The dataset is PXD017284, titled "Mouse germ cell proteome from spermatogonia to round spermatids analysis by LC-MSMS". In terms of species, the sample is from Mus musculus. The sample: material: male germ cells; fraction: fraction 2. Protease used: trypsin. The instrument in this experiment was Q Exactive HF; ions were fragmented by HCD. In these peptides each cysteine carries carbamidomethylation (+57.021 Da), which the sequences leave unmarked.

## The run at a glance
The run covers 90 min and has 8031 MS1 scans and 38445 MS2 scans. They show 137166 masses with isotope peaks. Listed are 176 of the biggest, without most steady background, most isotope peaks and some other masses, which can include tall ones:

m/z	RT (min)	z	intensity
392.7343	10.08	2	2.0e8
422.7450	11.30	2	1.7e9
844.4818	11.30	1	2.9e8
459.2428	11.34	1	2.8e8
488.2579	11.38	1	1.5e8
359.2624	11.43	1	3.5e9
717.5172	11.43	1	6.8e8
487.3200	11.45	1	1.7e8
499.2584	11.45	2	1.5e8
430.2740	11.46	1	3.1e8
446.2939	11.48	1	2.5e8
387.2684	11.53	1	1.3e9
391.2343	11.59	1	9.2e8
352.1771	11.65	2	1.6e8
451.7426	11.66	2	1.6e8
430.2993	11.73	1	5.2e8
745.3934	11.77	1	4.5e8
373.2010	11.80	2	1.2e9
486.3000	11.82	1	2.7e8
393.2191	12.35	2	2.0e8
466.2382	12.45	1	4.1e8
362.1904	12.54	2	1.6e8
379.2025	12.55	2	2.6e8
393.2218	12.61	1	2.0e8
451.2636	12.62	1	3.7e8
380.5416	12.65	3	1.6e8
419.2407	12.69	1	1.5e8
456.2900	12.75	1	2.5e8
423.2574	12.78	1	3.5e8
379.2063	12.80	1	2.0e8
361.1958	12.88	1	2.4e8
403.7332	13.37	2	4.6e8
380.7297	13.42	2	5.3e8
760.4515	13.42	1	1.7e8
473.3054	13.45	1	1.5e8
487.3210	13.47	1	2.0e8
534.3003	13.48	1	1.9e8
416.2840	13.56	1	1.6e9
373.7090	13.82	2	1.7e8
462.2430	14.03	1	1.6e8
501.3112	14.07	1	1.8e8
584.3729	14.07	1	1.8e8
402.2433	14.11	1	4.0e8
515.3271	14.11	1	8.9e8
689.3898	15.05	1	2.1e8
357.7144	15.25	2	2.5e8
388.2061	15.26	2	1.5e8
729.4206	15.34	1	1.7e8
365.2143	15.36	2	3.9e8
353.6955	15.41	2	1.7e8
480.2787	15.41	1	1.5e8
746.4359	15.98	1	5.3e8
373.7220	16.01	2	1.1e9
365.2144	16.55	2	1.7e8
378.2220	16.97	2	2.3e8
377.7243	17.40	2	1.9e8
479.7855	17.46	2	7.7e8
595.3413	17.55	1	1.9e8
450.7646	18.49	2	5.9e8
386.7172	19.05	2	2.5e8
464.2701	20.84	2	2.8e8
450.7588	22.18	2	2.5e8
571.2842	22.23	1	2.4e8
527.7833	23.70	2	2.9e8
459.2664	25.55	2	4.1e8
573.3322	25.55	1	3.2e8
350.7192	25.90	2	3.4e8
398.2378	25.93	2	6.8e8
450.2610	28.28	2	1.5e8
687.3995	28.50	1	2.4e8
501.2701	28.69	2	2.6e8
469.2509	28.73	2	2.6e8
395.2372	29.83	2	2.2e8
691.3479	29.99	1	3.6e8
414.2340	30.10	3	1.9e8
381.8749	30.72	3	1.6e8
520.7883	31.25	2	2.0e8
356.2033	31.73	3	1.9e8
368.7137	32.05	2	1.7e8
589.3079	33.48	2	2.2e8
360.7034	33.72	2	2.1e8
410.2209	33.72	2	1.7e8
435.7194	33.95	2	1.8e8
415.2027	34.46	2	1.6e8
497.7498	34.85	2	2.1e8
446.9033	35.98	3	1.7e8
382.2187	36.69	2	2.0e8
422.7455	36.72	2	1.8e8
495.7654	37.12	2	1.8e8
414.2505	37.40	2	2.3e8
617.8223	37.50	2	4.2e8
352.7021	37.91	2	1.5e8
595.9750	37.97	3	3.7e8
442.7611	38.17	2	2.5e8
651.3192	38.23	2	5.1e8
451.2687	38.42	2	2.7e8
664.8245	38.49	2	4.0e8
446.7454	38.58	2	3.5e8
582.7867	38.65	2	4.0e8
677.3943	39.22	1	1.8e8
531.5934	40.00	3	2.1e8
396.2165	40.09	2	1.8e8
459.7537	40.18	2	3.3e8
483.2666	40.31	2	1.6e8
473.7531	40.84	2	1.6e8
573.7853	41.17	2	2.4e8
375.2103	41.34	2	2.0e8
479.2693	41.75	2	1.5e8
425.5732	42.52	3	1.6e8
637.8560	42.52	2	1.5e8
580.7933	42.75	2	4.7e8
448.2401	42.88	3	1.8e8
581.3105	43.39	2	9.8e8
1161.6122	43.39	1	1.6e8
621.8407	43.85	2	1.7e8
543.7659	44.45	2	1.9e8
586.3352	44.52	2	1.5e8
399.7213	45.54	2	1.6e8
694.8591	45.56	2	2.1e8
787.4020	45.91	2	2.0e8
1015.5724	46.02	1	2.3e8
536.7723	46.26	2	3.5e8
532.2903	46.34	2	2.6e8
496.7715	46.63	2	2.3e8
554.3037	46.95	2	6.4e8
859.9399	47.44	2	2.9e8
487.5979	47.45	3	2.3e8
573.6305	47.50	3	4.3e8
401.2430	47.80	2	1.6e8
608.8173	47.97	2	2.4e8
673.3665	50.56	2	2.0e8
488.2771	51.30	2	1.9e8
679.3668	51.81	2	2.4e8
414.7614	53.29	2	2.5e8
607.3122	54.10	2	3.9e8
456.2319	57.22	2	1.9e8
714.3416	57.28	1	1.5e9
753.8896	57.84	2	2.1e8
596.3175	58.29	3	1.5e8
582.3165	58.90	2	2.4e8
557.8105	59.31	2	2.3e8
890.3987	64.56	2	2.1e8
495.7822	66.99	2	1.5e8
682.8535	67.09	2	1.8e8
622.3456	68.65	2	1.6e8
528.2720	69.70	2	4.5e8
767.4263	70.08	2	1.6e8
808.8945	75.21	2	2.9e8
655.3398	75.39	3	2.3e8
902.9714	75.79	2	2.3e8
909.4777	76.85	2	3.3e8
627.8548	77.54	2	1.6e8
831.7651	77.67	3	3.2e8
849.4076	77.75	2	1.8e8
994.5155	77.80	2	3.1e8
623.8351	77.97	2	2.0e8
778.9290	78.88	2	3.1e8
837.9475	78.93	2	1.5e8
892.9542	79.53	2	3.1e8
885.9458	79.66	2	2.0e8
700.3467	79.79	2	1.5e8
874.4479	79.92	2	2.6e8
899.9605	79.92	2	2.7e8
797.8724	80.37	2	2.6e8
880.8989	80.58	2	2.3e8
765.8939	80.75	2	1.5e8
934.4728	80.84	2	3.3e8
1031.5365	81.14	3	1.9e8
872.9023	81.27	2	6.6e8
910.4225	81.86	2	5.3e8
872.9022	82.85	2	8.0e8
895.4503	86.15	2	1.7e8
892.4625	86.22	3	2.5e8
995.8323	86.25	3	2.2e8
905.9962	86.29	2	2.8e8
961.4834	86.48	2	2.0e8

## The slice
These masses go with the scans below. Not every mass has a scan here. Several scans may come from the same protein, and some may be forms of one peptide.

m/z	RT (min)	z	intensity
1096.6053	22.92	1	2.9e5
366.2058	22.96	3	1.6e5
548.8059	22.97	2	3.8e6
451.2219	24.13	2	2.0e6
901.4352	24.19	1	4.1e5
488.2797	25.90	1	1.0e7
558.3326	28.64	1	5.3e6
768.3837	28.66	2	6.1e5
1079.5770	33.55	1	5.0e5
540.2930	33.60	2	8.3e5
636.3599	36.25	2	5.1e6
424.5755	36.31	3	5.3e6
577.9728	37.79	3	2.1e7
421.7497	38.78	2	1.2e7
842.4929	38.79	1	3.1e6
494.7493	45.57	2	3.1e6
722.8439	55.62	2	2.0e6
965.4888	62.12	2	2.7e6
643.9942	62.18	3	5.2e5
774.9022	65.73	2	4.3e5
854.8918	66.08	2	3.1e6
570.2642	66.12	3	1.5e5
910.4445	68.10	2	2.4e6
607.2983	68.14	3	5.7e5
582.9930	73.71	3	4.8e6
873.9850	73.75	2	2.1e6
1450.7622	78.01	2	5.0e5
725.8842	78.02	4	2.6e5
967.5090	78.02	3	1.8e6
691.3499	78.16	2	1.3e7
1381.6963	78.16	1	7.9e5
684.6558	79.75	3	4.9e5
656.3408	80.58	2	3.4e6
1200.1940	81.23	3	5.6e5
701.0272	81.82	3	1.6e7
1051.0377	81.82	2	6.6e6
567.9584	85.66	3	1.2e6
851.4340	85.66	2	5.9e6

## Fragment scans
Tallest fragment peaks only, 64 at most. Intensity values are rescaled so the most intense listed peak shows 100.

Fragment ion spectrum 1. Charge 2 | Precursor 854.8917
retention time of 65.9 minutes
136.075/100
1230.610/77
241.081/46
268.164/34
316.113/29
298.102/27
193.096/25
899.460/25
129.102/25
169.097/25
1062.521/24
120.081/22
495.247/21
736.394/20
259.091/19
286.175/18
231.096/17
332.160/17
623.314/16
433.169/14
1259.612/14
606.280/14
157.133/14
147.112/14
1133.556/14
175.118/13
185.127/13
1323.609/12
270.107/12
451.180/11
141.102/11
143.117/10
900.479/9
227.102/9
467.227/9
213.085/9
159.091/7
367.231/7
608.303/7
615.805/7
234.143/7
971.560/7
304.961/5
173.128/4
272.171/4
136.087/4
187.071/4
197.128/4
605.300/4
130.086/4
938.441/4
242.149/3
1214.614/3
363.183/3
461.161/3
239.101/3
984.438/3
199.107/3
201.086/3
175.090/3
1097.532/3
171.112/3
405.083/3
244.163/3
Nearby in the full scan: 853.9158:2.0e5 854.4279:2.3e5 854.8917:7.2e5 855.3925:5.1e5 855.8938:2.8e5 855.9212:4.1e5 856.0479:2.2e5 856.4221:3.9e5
Sequences that fit: {"EEGYPAYYLQGGFSK": 0.99}
Source protein: Dual specificity protein phosphatase (Dusp9, Q7TNL7)
Assignments: 120.081 F immonium, 129.102 y1-H2O, 130.086 y1-NH3, 136.075 Y immonium, 141.102 internal-PA-CO, 147.112 y1, 169.097 internal-PA, 187.071 internal-EG, 231.096 a2, 234.143 y2, 241.081 b2-H2O, 242.149 internal-LQ, 259.091 b2, 298.102 b3-H2O, 316.113 b3, 332.160 internal-YPA, 461.161 b4-H2O, 495.247 y5, 605.300 y6-H2O, 606.280 y6-NH3, 608.303 internal-PAYYL, 615.805 y11++, 623.314 y6, 736.394 y7, 899.460 y8, 1062.521 y9, 1133.556 y10, 1230.610 y11

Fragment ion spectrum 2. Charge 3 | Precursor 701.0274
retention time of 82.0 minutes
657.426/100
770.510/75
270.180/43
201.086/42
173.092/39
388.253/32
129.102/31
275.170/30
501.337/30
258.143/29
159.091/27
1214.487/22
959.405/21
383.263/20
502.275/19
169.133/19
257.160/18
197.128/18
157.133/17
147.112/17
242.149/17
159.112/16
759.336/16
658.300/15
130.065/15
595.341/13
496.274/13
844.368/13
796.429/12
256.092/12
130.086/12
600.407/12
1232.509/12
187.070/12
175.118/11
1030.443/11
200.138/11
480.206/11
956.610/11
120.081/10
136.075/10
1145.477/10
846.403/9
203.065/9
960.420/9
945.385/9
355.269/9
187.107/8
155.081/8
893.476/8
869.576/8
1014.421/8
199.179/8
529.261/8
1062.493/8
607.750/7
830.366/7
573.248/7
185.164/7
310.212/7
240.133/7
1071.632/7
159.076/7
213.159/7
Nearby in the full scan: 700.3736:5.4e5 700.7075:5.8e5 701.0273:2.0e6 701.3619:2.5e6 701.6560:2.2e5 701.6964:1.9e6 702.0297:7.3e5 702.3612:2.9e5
Sequences that fit: {"AEAKEEWDADSVLGVLLQK": 0.99}
Source protein: Dual specificity protein phosphatase (Dusp9, Q7TNL7)
Assignments: 129.102 y1-H2O, 130.086 y1-NH3, 147.112 y1, 159.076 internal-DA-CO, 159.091 W immonium, 159.112 internal-SV-CO, 173.092 a2, 185.164 internal-VL-CO, 187.070 internal-DA, 187.107 internal-SV, 200.138 internal-AK, 201.086 b2, 203.065 internal-DS, 213.159 internal-VL, 242.149 internal-LQ, 257.160 y2-H2O, 258.143 y2-NH3, 270.180 internal-VLG, 275.170 y2, 383.263 internal-LGVL, 388.253 y3, 480.206 b8++, 501.337 y4, 529.261 b5, 600.407 y5, 607.750 b11-H2O++, 657.426 y6, 658.300 b6, 770.510 y7, 869.576 y8, 956.610 y9, 959.405 b8, 1030.443 b9, 1071.632 y10, 1145.477 b10, 1214.487 b11-H2O, 1232.509 b11

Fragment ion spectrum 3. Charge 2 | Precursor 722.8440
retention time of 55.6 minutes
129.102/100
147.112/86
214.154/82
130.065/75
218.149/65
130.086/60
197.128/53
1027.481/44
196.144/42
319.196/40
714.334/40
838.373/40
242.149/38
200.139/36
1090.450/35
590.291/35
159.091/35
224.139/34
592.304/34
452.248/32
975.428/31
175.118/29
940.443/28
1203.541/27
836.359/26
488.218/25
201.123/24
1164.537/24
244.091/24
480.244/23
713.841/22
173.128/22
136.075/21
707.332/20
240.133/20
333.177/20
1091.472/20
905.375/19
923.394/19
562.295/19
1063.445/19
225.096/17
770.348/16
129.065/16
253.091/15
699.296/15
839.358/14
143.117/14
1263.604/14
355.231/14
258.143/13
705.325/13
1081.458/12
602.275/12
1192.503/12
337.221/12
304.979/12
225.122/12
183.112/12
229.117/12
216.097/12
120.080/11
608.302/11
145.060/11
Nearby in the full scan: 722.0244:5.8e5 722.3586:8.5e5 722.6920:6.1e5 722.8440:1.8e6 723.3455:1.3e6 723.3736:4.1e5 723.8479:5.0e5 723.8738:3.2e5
Sequences that fit: {"QLLDHMDSWTAK": 0.99}
Source protein: Transmembrane protein 209 (Tmem209, Q8BRG8)
Assignments: 129.102 y1-H2O, 130.086 y1-NH3, 147.112 y1, 159.091 W immonium, 200.139 y2-H2O, 201.123 y2-NH3, 214.154 a2, 218.149 y2, 224.139 b2-H2O, 225.096 internal-DH-CO, 225.122 b2-NH3, 229.117 internal-LD, 242.149 b2, 253.091 internal-DH, 319.196 y3, 337.221 b3-H2O, 355.231 b3, 452.248 b4-H2O, 488.218 y8++, 590.291 b5-NH3, 592.304 y5, 602.275 y10++, 707.332 y6, 713.841 precursor-H2O++, 714.334 precursor-NH3++, 836.359 b7-NH3, 838.373 y7, 923.394 b8-NH3, 975.428 y8, 1090.450 y9, 1203.541 y10

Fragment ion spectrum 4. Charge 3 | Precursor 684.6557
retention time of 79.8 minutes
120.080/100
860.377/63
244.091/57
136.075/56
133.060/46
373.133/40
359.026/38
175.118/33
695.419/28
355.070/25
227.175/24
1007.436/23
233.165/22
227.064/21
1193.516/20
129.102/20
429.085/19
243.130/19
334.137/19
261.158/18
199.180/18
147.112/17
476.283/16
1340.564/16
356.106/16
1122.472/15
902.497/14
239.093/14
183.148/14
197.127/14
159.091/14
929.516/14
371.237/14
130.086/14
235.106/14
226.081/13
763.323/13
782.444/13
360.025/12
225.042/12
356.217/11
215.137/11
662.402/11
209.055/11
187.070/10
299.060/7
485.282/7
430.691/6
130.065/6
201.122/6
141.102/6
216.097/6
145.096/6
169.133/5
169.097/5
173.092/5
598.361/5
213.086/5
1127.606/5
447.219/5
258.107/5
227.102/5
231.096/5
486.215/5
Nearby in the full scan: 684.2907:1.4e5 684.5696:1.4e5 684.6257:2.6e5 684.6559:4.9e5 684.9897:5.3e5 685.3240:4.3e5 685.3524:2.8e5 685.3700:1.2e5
Sequences that fit: {"DQELILFADFPCQYHR": 0.99}
Source protein: Mediator of DNA damage checkpoint protein 1 (Mdc1, Q5PSV9)
Assignments: 120.080 F immonium, 136.075 Y immonium, 175.118 y1, 187.070 internal-AD, 199.180 internal-LI-CO, 215.137 internal-EL-CO, 216.097 a2, 226.081 b2-H2O, 227.064 b2-NH3, 227.175 internal-LI, 233.165 internal-LF-CO, 243.130 internal-EL, 244.091 b2, 258.107 internal-QE, 261.158 internal-LF, 334.137 internal-FAD, 356.106 b3-NH3, 356.217 internal-ELI, 373.133 b3, 430.691 y6++, 447.219 internal-LFAD, 486.215 b4, 763.323 y5, 860.377 y6, 1007.436 y7, 1122.472 y8, 1193.516 y9, 1340.564 y10

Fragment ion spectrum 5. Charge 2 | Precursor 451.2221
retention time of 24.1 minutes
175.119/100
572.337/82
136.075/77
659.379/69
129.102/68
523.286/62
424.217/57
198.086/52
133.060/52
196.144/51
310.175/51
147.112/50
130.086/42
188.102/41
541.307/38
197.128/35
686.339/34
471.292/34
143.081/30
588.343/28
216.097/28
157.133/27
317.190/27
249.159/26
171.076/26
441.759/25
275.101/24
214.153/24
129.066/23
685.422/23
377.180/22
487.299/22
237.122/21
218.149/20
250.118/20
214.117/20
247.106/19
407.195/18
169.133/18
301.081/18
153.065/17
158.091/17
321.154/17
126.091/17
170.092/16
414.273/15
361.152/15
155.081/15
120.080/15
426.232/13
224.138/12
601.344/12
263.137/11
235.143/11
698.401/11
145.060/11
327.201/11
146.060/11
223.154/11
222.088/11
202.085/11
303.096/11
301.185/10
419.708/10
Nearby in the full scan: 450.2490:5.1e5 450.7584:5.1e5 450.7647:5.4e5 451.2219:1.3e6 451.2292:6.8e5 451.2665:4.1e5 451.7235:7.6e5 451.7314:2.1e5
Sequences that fit: {"NTYVNYK": 0.99}
Source protein: 40S small subunit processome assembly factor 1 (Fsaf1, Q8CIL4)
Assignments: 129.102 y1-H2O, 130.086 y1-NH3, 136.075 Y immonium, 147.112 y1, 188.102 a2, 198.086 b2-H2O, 216.097 b2, 310.175 y2, 361.152 b3-H2O, 377.180 internal-YVN, 407.195 y3-NH3, 424.217 y3, 523.286 y4
Likely co-fragmented peptide: GSAITGPVAK/2 at m/z 450.76, with 145.060 b2, 218.149 y2, 414.273 y4, 471.292 y5, 572.337 y6, 685.422 y7

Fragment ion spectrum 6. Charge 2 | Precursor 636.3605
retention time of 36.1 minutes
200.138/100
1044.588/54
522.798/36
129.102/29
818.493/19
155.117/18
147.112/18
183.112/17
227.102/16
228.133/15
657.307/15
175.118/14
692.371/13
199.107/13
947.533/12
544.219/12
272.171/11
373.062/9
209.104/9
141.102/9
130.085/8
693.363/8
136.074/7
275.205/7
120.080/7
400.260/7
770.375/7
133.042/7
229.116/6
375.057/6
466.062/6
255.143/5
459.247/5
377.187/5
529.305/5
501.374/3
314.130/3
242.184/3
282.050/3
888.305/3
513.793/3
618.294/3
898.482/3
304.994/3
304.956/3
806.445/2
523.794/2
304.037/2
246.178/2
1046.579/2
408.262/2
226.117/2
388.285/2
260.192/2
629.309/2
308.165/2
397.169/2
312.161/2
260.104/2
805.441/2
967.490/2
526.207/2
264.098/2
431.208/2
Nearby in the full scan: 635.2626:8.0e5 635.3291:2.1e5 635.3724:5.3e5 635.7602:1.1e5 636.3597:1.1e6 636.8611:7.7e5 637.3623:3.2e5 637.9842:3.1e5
Sequences that fit: {"NIPESTEILKK": 0.99}
Source protein: Proteasome assembly chaperone 1 (Psmg1, Q9JK23)
Assignments: 129.102 y1-H2O, 130.085 y1-NH3, 147.112 y1, 199.107 internal-PE-CO, 200.138 a2, 227.102 internal-PE, 228.133 b2, 242.184 internal-LK, 275.205 y2, 314.130 internal-PES, 388.285 y3, 431.208 internal-STEI, 501.374 y4, 513.793 y9-H2O++, 522.798 y9++, 544.219 internal-PESTE, 657.307 internal-PESTEI, 818.493 y7, 947.533 y8, 1044.588 y9

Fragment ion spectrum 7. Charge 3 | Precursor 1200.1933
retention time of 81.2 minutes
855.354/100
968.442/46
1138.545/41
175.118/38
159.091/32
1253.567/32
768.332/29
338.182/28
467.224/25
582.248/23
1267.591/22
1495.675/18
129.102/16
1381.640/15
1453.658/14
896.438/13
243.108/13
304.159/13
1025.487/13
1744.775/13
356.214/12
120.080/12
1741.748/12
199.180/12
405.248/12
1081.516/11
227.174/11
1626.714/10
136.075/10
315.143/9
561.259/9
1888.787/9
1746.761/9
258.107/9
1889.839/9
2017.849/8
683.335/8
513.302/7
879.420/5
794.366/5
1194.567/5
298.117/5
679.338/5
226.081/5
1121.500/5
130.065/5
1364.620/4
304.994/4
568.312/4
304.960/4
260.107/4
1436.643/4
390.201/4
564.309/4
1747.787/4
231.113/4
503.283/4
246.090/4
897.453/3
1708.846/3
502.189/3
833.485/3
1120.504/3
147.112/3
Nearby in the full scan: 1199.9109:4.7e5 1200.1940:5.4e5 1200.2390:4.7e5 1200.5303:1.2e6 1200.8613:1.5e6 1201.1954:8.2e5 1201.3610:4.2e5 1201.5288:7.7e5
Sequences that fit: {"KYIYDNVENQWQEFDMNQDGLISWDEYR": 0.99}
Source protein: Calumenin (Calu, Q6XLQ8)
Assignments: 120.080 F immonium, 136.075 Y immonium, 159.091 W immonium, 175.118 y1, 199.180 internal-LI-CO, 227.174 internal-LI, 243.108 internal-NQ, 246.090 internal-MN, 258.107 internal-QE, 315.143 internal-QW, 338.182 y2, 405.248 b3, 467.224 y3, 561.259 b9-H2O++, 568.312 b4, 582.248 y4, 683.335 b5, 768.332 y5, 855.354 y6, 879.420 b7-NH3, 896.438 b7, 968.442 y7, 1025.487 b8, 1081.516 y8, 1121.500 b9-H2O, 1138.545 y9, 1253.567 y10, 1267.591 b10, 1364.620 y11-NH3, 1381.640 y11, 1436.643 b11-NH3, 1453.658 b11, 1495.675 y12, 1626.714 y13, 1741.748 y14, 1888.787 y15, 2017.849 y16

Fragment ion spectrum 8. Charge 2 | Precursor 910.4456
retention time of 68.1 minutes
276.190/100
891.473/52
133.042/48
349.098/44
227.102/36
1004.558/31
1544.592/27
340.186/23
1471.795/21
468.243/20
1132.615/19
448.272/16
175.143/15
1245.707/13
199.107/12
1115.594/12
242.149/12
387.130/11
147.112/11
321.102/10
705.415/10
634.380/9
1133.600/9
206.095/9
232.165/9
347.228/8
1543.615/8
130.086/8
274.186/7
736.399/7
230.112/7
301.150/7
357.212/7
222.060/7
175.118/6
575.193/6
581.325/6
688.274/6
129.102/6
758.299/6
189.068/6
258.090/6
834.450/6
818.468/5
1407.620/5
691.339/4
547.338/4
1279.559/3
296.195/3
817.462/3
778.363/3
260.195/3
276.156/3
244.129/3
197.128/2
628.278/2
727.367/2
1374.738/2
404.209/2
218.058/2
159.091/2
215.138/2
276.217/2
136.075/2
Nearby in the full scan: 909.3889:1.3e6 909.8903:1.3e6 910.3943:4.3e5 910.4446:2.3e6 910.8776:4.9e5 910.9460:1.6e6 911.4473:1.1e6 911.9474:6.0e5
Sequences that fit: {"MGCPELQIGEASVTSLK": 0.99}
Source protein: Transmembrane protein 209 (Tmem209, Q8BRG8)
Assignments: 129.102 y1-H2O, 130.086 y1-NH3, 133.042 C(cam) immonium, 147.112 y1, 189.068 b2, 199.107 internal-PE-CO, 218.058 internal-GC, 227.102 internal-PE, 242.149 internal-LQ, 258.090 internal-CP, 260.195 y2, 321.102 a3, 340.186 internal-PEL, 347.228 y3, 349.098 b3, 387.130 internal-CPE, 448.272 y4, 468.243 internal-PELQ, 547.338 y5, 575.193 b5, 581.325 internal-PELQI, 688.274 b6, 705.415 y7, 736.399 y14++, 834.450 y8, 891.473 y9, 1004.558 y10, 1115.594 y11-NH3, 1132.615 y11, 1245.707 y12, 1374.738 y13, 1471.795 y14

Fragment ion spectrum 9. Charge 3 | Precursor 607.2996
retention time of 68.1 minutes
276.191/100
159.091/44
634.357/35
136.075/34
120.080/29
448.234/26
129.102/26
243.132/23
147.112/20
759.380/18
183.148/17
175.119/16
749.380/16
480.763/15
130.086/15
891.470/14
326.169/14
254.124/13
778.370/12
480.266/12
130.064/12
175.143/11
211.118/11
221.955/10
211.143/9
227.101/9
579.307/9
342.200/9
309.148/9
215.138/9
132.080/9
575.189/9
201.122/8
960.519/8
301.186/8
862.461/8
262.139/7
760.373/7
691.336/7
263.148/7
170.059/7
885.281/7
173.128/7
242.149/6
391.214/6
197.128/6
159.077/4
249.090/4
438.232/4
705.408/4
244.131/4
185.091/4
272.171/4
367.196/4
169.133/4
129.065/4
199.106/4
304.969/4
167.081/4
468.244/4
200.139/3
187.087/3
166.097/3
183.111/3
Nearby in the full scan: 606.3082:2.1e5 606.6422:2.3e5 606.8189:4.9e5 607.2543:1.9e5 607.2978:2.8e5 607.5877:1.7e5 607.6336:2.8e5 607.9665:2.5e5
The same neutral mass as scan 8, at another charge and at about the same time. Recurring here: that scan's b5, y1, y7 and y9.
Sequences that fit: {"MGCPELQIGEASVTSLK": 0.90}
Source protein: Transmembrane protein 209 (Tmem209, Q8BRG8)
Assignments: 129.102 y1-H2O, 130.086 y1-NH3, 147.112 y1, 575.189 b5, 705.408 y7, 891.470 y9

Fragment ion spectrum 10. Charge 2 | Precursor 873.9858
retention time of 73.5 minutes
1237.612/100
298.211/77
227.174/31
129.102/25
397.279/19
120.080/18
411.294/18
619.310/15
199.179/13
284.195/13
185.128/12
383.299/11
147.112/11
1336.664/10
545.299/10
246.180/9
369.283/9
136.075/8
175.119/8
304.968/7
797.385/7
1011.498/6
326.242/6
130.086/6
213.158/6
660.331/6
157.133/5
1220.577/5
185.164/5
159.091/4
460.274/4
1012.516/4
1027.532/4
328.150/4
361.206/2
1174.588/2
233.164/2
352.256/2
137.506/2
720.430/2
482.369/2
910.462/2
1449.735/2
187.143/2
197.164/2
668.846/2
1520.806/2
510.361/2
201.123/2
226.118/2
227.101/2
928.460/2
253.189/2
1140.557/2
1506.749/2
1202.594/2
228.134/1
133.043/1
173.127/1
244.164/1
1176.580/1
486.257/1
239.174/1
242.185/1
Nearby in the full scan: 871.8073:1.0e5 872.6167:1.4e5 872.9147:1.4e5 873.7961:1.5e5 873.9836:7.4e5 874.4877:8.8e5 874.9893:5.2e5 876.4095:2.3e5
Sequences that fit: {"ILALVPETIHDELQR": 0.99}
Source protein: DNA primase small subunit (Prim1, P20664)
Assignments: 157.133 internal-LA-CO, 175.119 y1, 185.128 internal-LA, 185.164 internal-LV-CO, 199.179 a2, 213.158 internal-LV, 227.101 internal-PE, 227.174 b2, 284.195 internal-ALV, 298.211 b3, 328.150 internal-PET, 383.299 a4, 397.279 internal-LALV, 411.294 b4, 482.369 a5, 510.361 b5, 545.299 y4, 619.310 y10++, 660.331 y5, 668.846 y11++, 797.385 y6, 910.462 y7, 1140.557 y9, 1220.577 y10-NH3, 1237.612 y10, 1336.664 y11, 1520.806 y13

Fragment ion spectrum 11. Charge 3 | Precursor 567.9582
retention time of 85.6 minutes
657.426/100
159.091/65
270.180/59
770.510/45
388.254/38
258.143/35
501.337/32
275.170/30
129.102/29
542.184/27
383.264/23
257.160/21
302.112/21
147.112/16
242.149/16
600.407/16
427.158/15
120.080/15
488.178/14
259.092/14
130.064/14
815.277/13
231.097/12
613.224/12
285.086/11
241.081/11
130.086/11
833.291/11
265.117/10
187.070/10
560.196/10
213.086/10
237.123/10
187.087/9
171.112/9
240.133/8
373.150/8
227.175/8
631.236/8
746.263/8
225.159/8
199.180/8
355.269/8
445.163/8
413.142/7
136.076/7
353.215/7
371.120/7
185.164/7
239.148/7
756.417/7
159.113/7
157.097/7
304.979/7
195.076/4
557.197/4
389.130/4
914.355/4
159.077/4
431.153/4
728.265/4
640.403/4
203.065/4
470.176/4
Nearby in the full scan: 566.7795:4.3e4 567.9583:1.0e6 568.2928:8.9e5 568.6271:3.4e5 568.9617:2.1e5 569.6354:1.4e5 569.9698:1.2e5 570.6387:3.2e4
Against scan 2, the neutral mass is about 399.21 Da lighter. Recurring here: scan 2's y1, y2, y3, y4, y5, y6 and y7. Moved by the same mass: that scan's b6 to 259.092 (b2 here), b8 to 560.196 (b4 here), b9 to 631.236 (b5 here), b10 to 746.263 (b6 here), b11 to 833.291 (b7 here).
Sequences that fit: {"EEWDADSVLGVLLQK": 0.99}
Source protein: Dual specificity protein phosphatase (Dusp9, Q7TNL7)
Assignments: 129.102 y1-H2O, 130.086 y1-NH3, 147.112 y1, 157.097 internal-GV, 159.077 internal-DA-CO, 159.091 W immonium, 171.112 internal-LG, 187.070 internal-DA, 199.180 internal-LL-CO, 203.065 internal-DS, 227.175 internal-LL, 231.097 a2, 241.081 b2-H2O, 242.149 internal-LQ, 257.160 y2-H2O, 258.143 y2-NH3, 259.092 b2, 270.180 internal-VLG, 275.170 y2, 302.112 internal-WD, 373.150 internal-WDA, 383.264 internal-LGVL, 388.254 y3, 389.130 internal-DADS, 413.142 internal-EWD-H2O, 427.158 b3-H2O, 431.153 internal-EWD, 488.178 internal-WDAD, 501.337 y4, 542.184 b4-H2O, 560.196 b4, 600.407 y5, 613.224 b5-H2O, 631.236 b5, 640.403 y6-NH3, 657.426 y6, 746.263 b6, 770.510 y7, 815.277 b7-H2O, 833.291 b7, 914.355 b8-H2O

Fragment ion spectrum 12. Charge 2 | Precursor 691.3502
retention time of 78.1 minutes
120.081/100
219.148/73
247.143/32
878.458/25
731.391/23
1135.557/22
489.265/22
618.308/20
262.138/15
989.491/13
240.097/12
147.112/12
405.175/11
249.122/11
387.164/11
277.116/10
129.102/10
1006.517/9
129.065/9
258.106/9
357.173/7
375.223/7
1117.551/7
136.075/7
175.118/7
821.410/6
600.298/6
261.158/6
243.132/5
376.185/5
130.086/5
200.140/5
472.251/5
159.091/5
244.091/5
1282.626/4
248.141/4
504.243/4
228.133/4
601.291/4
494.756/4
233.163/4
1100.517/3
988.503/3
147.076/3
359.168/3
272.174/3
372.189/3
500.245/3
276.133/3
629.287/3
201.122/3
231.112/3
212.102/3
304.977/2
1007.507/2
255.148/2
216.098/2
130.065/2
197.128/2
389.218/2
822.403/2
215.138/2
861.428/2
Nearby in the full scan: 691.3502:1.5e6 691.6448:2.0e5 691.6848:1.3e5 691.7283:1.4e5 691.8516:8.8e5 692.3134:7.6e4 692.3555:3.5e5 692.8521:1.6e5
Sequences that fit: {"VFEQFLENLDK": 0.99}
Source protein: DNA primase small subunit (Prim1, P20664)
Assignments: 120.081 F immonium, 129.102 y1-H2O, 130.086 y1-NH3, 147.112 y1, 200.140 internal-NL-CO, 215.138 internal-LE-CO, 216.098 internal-EN-CO, 219.148 a2, 228.133 internal-NL, 233.163 internal-FL-CO, 240.097 internal-EQ-H2O, 243.132 internal-LE, 244.091 internal-EN, 247.143 b2, 249.122 internal-FE-CO, 258.106 internal-EQ, 261.158 internal-FL, 262.138 y2, 276.133 internal-QF, 277.116 internal-FE, 357.173 internal-LEN, 375.223 y3, 376.185 b3, 387.164 internal-FEQ-H2O, 389.218 internal-QFL, 405.175 internal-FEQ, 489.265 y4, 494.756 y8-H2O++, 504.243 b4, 600.298 y5-H2O, 618.308 y5, 731.391 y6, 861.428 y7-NH3, 878.458 y7, 988.503 y8-H2O, 1006.517 y8, 1117.551 y9-H2O, 1135.557 y9, 1282.626 y10

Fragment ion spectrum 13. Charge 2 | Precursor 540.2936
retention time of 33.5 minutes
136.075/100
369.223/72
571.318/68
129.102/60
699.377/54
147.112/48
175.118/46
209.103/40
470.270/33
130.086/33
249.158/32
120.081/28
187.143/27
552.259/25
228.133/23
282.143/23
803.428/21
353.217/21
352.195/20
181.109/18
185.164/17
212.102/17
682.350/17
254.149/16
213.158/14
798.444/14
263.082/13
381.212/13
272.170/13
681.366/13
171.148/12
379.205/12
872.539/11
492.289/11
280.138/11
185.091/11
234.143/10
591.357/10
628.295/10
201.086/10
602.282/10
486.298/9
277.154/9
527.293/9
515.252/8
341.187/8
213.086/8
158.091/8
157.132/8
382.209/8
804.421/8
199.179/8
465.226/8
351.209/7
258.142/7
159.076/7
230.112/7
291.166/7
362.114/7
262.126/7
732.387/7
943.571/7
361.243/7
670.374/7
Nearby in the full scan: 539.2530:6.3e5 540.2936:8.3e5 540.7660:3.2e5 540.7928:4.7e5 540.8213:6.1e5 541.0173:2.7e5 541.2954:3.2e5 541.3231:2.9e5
Sequences that fit: {"[Gln->pyro-Glu]-QAVVQTTPPR": 0.99}
Source protein: Transmembrane protein 209 (Tmem209, Q8BRG8)
Assignments: 158.091 y1-NH3, 175.118 y1, 254.149 a3, 272.170 y2, 277.154 y5-H2O++, 282.143 b3, 341.187 y6-H2O++, 352.195 y3-NH3, 353.217 a4, 369.223 y3, 381.212 b4, 470.270 y4, 571.318 y5, 681.366 y6-H2O, 682.350 y6-NH3, 699.377 y6, 798.444 y7
Likely co-fragmented peptide: HAAVLVETIK/2 at m/z 540.82, with 147.112 y1, 209.103 b2, 280.138 b3, 361.243 y3, 379.205 b4, 492.289 b5, 591.357 b6, 872.539 y8

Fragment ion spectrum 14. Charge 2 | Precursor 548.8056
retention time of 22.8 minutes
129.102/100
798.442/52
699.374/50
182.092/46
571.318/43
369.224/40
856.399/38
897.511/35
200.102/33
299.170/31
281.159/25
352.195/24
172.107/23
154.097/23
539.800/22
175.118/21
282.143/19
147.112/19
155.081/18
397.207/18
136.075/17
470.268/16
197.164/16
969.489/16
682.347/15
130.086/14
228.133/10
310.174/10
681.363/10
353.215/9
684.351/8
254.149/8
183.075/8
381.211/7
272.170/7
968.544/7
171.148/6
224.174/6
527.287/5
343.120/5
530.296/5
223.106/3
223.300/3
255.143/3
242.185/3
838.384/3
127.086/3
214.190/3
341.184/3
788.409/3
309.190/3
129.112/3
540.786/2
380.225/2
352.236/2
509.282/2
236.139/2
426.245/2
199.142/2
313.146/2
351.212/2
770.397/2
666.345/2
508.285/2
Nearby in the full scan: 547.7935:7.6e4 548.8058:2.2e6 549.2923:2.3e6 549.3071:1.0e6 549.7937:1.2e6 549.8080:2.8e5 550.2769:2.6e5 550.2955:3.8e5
Relative to scan 13, the neutral mass is about 17.02 Da heavier. The peaks in common include that scan's y1, y2, y3, y4, y5, y6 and y7. Shifted by that mass: that scan's b3 to 299.170.
Sequences that fit: {"QAVVQTTPPR": 0.99}
Source protein: Transmembrane protein 209 (Tmem209, Q8BRG8)
Assignments: 129.112 R immonium, 171.148 internal-VV-CO, 172.107 a2, 175.118 y1, 182.092 b2-H2O, 183.075 b2-NH3, 199.142 internal-VV, 200.102 b2, 228.133 internal-VQ, 255.143 y2-NH3, 272.170 y2, 281.159 b3-H2O, 282.143 b3-NH3, 299.170 b3, 341.184 y6-H2O++, 351.212 y3-H2O, 352.195 y3-NH3, 369.224 y3, 380.225 b4-H2O, 381.211 b4-NH3, 470.268 y4, 508.285 b5-H2O, 539.800 precursor-H2O++, 571.318 y5, 681.363 y6-H2O, 682.347 y6-NH3, 699.374 y6, 798.442 y7, 897.511 y8, 968.544 y9
Likely co-fragmented peptide: KIGDTSVSYK/2 at m/z 549.29, with 147.112 y1, 242.185 b2, 310.174 y2, 397.207 y3, 684.351 y6, 788.409 b8, 856.399 y8, 969.489 y9

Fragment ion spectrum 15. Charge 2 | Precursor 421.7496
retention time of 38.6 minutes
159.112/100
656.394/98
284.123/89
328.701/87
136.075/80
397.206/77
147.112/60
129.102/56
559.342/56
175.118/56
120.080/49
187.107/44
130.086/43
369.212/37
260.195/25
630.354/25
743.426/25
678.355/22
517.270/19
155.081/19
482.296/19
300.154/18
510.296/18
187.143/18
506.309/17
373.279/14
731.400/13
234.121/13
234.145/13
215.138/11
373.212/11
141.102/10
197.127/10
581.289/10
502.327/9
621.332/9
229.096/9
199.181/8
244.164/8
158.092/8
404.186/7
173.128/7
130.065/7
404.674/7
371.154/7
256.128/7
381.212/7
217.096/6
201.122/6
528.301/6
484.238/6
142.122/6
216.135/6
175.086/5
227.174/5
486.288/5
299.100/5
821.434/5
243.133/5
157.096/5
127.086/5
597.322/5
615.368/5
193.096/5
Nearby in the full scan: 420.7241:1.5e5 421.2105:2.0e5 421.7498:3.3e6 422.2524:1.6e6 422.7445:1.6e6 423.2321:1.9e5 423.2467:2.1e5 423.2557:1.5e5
Sequences that fit: {"VSPGEILK": 0.99}
Source protein: RRP15-like protein (Rrp15, Q9CYX7)
Assignments: 129.102 y1-H2O, 130.086 y1-NH3, 147.112 y1, 159.112 a2, 187.107 b2, 260.195 y2, 284.123 internal-PGE, 300.154 internal-GEI, 328.701 y6++, 371.154 internal-SPGE, 373.279 y3, 397.206 internal-PGEI, 559.342 y5, 656.394 y6, 743.426 y7

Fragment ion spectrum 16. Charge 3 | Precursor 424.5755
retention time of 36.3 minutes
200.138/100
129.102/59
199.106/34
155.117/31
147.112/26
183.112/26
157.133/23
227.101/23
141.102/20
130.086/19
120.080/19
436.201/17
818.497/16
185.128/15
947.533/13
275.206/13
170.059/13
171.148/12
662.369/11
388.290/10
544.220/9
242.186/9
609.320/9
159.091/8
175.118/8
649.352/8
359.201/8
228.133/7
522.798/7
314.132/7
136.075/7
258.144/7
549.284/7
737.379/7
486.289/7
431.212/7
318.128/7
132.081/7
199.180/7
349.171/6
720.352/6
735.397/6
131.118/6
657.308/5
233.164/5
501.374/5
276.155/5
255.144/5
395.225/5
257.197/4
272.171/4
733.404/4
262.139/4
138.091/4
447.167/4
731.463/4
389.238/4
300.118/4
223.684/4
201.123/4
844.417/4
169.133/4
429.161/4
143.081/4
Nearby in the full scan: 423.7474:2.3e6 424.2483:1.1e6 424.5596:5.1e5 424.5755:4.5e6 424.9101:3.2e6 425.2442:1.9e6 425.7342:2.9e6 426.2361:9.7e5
Same neutral mass as scan 6, in a different charge state and at about the same time. Shared peaks include that scan's b2, y1, y2, y3, y4, y7, y8 and y9++.
Sequences that fit: {"NIPESTEILKK": 0.99}
Source protein: Proteasome assembly chaperone 1 (Psmg1, Q9JK23)
Assignments: 129.102 y1-H2O, 130.086 y1-NH3, 147.112 y1, 200.138 a2, 228.133 b2, 257.197 y2-H2O, 275.206 y2, 300.118 internal-EST-H2O, 314.132 internal-PES, 318.128 internal-EST, 388.290 y3, 431.212 internal-STEI, 447.167 internal-ESTE, 501.374 y4, 522.798 y9++, 544.220 internal-PESTE, 657.308 internal-PESTEI, 731.463 y6, 818.497 y7, 947.533 y8

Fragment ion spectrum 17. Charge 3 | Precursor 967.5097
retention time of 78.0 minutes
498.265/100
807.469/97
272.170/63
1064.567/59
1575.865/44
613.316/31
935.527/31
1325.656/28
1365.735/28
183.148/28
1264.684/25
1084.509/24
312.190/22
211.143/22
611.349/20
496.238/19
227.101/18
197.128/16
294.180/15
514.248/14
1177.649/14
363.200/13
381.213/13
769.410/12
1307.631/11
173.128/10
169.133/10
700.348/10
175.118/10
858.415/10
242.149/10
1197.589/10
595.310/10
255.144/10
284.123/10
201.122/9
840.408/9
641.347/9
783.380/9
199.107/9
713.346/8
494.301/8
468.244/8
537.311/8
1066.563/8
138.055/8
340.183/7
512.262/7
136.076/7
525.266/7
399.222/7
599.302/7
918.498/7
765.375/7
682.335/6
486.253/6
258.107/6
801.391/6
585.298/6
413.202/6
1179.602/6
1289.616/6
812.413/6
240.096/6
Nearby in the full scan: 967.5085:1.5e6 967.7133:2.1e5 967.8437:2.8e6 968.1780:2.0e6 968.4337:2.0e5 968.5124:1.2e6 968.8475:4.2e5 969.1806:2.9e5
Sequences that fit: {"TPESVVSTGPELQPLTSIEQPVIPEPR": 0.99}
Source protein: Mediator of DNA damage checkpoint protein 1 (Mdc1, Q5PSV9)
Assignments: 169.133 internal-PV-CO, 173.128 internal-SI-CO, 175.118 y1, 183.148 internal-PL-CO, 197.128 internal-PV, 199.107 b2, 201.122 internal-SI, 211.143 internal-PL, 227.101 internal-PE, 240.096 internal-EQ-H2O, 242.149 internal-LQ, 255.144 y2-NH3, 258.107 internal-EQ, 272.170 y2, 284.123 internal-GPE, 294.180 internal-PLT-H2O, 312.190 internal-PLT, 340.183 internal-PEL, 399.222 internal-PLTS, 413.202 internal-PESV, 468.244 internal-PELQ, 486.253 a5, 496.238 b5-H2O, 498.265 y4, 514.248 b5, 595.310 b6-H2O, 599.302 internal-PESVVS, 611.349 y5, 613.316 b6, 641.347 internal-PLTSIE, 682.335 b7-H2O, 700.348 b7, 783.380 b8-H2O, 801.391 b8, 807.469 y7, 840.408 b9-H2O, 858.415 b9, 918.498 y8-NH3, 935.527 y8, 1064.567 y9, 1084.509 b11, 1177.649 y10, 1197.589 b12, 1264.684 y11, 1307.631 b13-H2O, 1325.656 b13, 1365.735 y12, 1575.865 y14

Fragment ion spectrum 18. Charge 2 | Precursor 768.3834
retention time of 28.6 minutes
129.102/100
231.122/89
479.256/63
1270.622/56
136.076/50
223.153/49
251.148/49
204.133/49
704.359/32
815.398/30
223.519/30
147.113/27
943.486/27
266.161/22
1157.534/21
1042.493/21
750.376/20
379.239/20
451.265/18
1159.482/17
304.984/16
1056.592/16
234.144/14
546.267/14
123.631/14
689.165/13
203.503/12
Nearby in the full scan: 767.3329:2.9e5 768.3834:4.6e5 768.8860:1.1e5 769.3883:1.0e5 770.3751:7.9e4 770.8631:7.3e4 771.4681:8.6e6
Sequences that fit: {"KHLDEYASIASSSK": 0.90}
Source protein: Lysophosphatidylcholine acyltransferase 2 (Lpcat2, Q8BYI6)
Assignments: 129.102 y1-H2O, 136.076 Y immonium, 147.113 y1, 234.144 y2, 266.161 b2, 379.239 b3, 1042.493 y10, 1157.534 y11, 1270.622 y12

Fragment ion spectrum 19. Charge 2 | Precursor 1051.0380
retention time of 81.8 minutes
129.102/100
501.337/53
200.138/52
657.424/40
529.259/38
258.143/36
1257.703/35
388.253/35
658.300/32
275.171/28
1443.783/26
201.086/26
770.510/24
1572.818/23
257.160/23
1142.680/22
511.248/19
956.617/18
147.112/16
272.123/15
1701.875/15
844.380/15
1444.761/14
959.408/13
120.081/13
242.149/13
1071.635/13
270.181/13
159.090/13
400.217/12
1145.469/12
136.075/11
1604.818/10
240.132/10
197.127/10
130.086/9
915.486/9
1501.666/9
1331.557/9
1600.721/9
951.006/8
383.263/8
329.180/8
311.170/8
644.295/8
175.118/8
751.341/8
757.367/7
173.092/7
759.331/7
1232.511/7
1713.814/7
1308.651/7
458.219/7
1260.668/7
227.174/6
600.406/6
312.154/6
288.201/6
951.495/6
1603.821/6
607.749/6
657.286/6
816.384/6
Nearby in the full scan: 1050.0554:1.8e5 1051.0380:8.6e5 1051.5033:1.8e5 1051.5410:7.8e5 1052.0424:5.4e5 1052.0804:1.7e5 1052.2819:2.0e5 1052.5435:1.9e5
Same neutral mass as scan 2, at another charge and at about the same time. The peaks in common include scan 2's y2, y3, y4, y5, y6, y7, y9 and y10.
Sequences that fit: {"AEAKEEWDADSVLGVLLQK": 0.99}
Source protein: Dual specificity protein phosphatase (Dusp9, Q7TNL7)
Assignments: 129.102 y1-H2O, 130.086 y1-NH3, 147.112 y1, 159.090 W immonium, 173.092 a2, 200.138 internal-AK, 201.086 b2, 227.174 internal-LL, 242.149 internal-LQ, 257.160 y2-H2O, 258.143 y2-NH3, 270.181 internal-VLG, 272.123 b3, 275.171 y2, 311.170 internal-EAK-H2O, 329.180 internal-EAK, 383.263 internal-LGVL, 388.253 y3, 400.217 b4, 458.219 internal-EAKE, 501.337 y4, 511.248 b5-H2O, 529.259 b5, 600.406 y5, 607.749 b11-H2O++, 657.286 b12-H2O++, 657.424 y6, 658.300 b6, 751.341 b14++, 770.510 y7, 816.384 a7, 844.380 b7, 915.486 y16++, 951.006 y17++, 956.617 y9, 959.408 b8, 1071.635 y10, 1142.680 y11, 1145.469 b10, 1232.511 b11, 1257.703 y12, 1331.557 b12, 1443.783 y13, 1501.666 b14, 1572.818 y14, 1600.721 b15, 1701.875 y15, 1713.814 b16

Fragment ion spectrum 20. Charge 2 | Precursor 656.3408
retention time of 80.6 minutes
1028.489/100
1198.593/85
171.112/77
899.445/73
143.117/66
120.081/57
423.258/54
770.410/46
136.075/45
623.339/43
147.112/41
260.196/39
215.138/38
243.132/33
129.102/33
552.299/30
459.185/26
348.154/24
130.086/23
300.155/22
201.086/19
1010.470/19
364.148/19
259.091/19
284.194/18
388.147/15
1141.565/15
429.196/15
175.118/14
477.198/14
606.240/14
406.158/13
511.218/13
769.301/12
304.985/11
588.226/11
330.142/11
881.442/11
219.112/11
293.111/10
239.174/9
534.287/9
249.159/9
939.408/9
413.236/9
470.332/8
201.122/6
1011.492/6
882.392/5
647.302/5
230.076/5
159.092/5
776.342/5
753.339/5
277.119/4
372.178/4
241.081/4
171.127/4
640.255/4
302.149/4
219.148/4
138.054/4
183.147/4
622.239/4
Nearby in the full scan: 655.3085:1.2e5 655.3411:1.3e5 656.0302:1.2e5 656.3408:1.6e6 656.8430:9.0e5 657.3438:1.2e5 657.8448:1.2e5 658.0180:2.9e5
Sequences that fit: {"IGIEEFAEYLK": 0.99}
Source protein: Lysophosphatidylcholine acyltransferase 2 (Lpcat2, Q8BYI6)
Assignments: 120.081 F immonium, 129.102 y1-H2O, 130.086 y1-NH3, 136.075 Y immonium, 143.117 a2, 147.112 y1, 171.112 b2, 201.086 internal-AE, 215.138 internal-IE-CO, 219.112 internal-FA, 241.081 internal-EE-H2O, 243.132 internal-IE, 259.091 internal-EE, 260.196 y2, 277.119 internal-EF, 284.194 b3, 293.111 internal-EY, 300.155 internal-GIE, 330.142 internal-EFA-H2O, 348.154 internal-EFA, 364.148 internal-AEY, 372.178 internal-IEE, 388.147 internal-EEF-H2O, 406.158 internal-EEF, 413.236 b4, 423.258 y3, 429.196 internal-GIEE, 477.198 internal-EEFA, 511.218 internal-FAEY, 534.287 y4-H2O, 552.299 y4, 623.339 y5, 770.410 y6, 881.442 y7-H2O, 899.445 y7, 1010.470 y8-H2O, 1028.489 y8, 1141.565 y9, 1198.593 y10

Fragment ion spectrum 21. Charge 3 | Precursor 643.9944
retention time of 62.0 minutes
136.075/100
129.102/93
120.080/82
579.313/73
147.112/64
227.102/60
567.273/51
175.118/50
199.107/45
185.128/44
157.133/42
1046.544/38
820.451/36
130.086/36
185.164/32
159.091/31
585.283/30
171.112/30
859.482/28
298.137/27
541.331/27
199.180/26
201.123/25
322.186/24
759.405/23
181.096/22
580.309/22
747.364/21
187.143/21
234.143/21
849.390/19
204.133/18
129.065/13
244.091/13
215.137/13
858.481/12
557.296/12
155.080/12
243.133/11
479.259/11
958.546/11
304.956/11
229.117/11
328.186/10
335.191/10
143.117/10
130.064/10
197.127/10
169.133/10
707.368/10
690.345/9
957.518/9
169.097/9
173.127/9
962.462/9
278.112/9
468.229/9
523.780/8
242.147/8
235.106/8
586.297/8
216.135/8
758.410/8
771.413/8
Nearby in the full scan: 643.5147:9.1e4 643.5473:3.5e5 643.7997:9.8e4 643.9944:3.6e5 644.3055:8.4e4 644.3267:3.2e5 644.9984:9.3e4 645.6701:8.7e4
Sequences that fit: {"TPEASVPTTPELQPFTSK": 0.99}
Source protein: Mediator of DNA damage checkpoint protein 1 (Mdc1, Q5PSV9)
Assignments: 120.080 F immonium, 129.102 y1-H2O, 130.086 y1-NH3, 147.112 y1, 171.112 a2, 181.096 b2-H2O, 199.107 b2, 216.135 y2-H2O, 234.143 y2, 298.137 internal-PEA, 335.191 y3, 523.780 y9++, 567.273 b6-H2O, 579.313 y5, 585.283 b6, 690.345 y6-NH3, 707.368 y6, 820.451 y7, 1046.544 y9

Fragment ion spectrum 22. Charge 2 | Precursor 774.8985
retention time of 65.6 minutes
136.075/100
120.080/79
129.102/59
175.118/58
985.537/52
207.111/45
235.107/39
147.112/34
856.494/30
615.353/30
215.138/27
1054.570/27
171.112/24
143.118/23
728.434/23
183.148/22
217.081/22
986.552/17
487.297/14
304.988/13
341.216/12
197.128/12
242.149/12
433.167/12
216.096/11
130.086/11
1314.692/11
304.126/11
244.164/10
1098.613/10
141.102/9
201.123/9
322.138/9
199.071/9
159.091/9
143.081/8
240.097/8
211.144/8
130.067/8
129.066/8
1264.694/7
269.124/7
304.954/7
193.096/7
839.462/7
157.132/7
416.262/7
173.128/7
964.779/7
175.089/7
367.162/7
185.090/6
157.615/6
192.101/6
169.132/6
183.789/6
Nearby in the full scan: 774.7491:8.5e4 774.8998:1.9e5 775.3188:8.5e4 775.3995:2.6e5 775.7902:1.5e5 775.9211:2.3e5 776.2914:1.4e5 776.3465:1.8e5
Sequences that fit: {"AYSEIEQLQAQIR": 0.99}
Source protein: Hexosyltransferase (mKIAA1402, Q80TE1)
Assignments: 136.075 Y immonium, 175.118 y1, 199.071 internal-SE-H2O, 207.111 a2, 217.081 internal-SE, 235.107 b2, 242.149 internal-QL, 304.126 b3-H2O, 322.138 b3, 416.262 y3, 433.167 b4-H2O, 487.297 y4, 615.353 y5, 728.434 y6, 839.462 y7-NH3, 856.494 y7, 985.537 y8, 1098.613 y9, 1314.692 y11

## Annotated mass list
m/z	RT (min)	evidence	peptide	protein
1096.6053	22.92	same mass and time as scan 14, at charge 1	QAVVQTTPPR	Tmem209
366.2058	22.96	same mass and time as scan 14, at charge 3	QAVVQTTPPR	Tmem209
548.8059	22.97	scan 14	QAVVQTTPPR	Tmem209
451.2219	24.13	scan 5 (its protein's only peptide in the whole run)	NTYVNYK	Fsaf1 (rests on one peptide)
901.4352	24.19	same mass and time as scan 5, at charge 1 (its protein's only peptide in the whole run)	NTYVNYK	Fsaf1 (rests on one peptide)
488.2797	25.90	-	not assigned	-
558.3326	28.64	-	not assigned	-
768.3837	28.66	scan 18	KHLDEYASIASSSK	Lpcat2
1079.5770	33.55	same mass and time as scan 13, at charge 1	[Gln->pyro-Glu]-QAVVQTTPPR	Tmem209
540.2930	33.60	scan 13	[Gln->pyro-Glu]-QAVVQTTPPR	Tmem209
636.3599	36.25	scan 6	NIPESTEILKK	Psmg1
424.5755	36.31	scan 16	NIPESTEILKK	Psmg1
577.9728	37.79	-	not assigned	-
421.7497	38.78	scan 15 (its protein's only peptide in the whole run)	VSPGEILK	Rrp15 (rests on one peptide)
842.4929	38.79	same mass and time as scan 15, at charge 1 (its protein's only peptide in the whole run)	VSPGEILK	Rrp15 (rests on one peptide)
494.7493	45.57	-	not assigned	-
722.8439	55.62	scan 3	QLLDHMDSWTAK	Tmem209
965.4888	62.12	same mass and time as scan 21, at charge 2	TPEASVPTTPELQPFTSK	Mdc1
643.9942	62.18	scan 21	TPEASVPTTPELQPFTSK	Mdc1
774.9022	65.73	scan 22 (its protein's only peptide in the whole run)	AYSEIEQLQAQIR	Hexosyltransferase (Q80TE1) (rests on one peptide)
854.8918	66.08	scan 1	EEGYPAYYLQGGFSK	Dusp9
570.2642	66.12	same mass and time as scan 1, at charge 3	EEGYPAYYLQGGFSK	Dusp9
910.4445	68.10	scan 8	MGCPELQIGEASVTSLK	Tmem209
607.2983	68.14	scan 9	MGCPELQIGEASVTSLK	Tmem209
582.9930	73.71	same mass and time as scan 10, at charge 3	ILALVPETIHDELQR	Prim1
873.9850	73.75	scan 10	ILALVPETIHDELQR	Prim1
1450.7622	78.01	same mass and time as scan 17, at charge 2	TPESVVSTGPELQPLTSIEQPVIPEPR	Mdc1
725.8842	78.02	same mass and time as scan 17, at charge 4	TPESVVSTGPELQPLTSIEQPVIPEPR	Mdc1
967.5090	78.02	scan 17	TPESVVSTGPELQPLTSIEQPVIPEPR	Mdc1
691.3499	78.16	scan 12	VFEQFLENLDK	Prim1
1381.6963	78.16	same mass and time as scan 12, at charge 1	VFEQFLENLDK	Prim1
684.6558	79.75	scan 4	DQELILFADFPCQYHR	Mdc1
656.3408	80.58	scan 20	IGIEEFAEYLK	Lpcat2
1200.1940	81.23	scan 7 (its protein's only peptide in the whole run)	KYIYDNVENQWQEFDMNQDGLISWDEYR	Calu (rests on one peptide)
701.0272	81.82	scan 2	AEAKEEWDADSVLGVLLQK	Dusp9
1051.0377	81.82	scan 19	AEAKEEWDADSVLGVLLQK	Dusp9
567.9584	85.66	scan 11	EEWDADSVLGVLLQK	Dusp9
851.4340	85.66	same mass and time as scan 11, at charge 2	EEWDADSVLGVLLQK	Dusp9

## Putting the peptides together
- Scans 1, 2, 11 and 19: 3 peptides of Dual specificity protein phosphatase (Dusp9, Q7TNL7). These scans cover residues 162-180 and 183-197 of its 452 residues.
- Scans 3, 8, 9, 13 and 14: 3 peptides of Transmembrane protein 209 (Tmem209, Q8BRG8). These scans cover residues 109-118, 327-338 and 365-381 of its 561 residues.
- Scans 4, 17 and 21: 3 peptides of Mediator of DNA damage checkpoint protein 1 (Mdc1, Q5PSV9). These scans cover residues 117-132, 1173-1199 and 1290-1307 of its 1707 residues.
- Scans 10 and 12: 2 peptides of DNA primase small subunit (Prim1, P20664). These scans cover residues 243-257 and 391-401 of its 417 residues.
- Scans 18 and 20: 2 peptides of Lysophosphatidylcholine acyltransferase 2 (Lpcat2, Q8BYI6). These scans cover residues 362-375 and 379-389 of its 544 residues.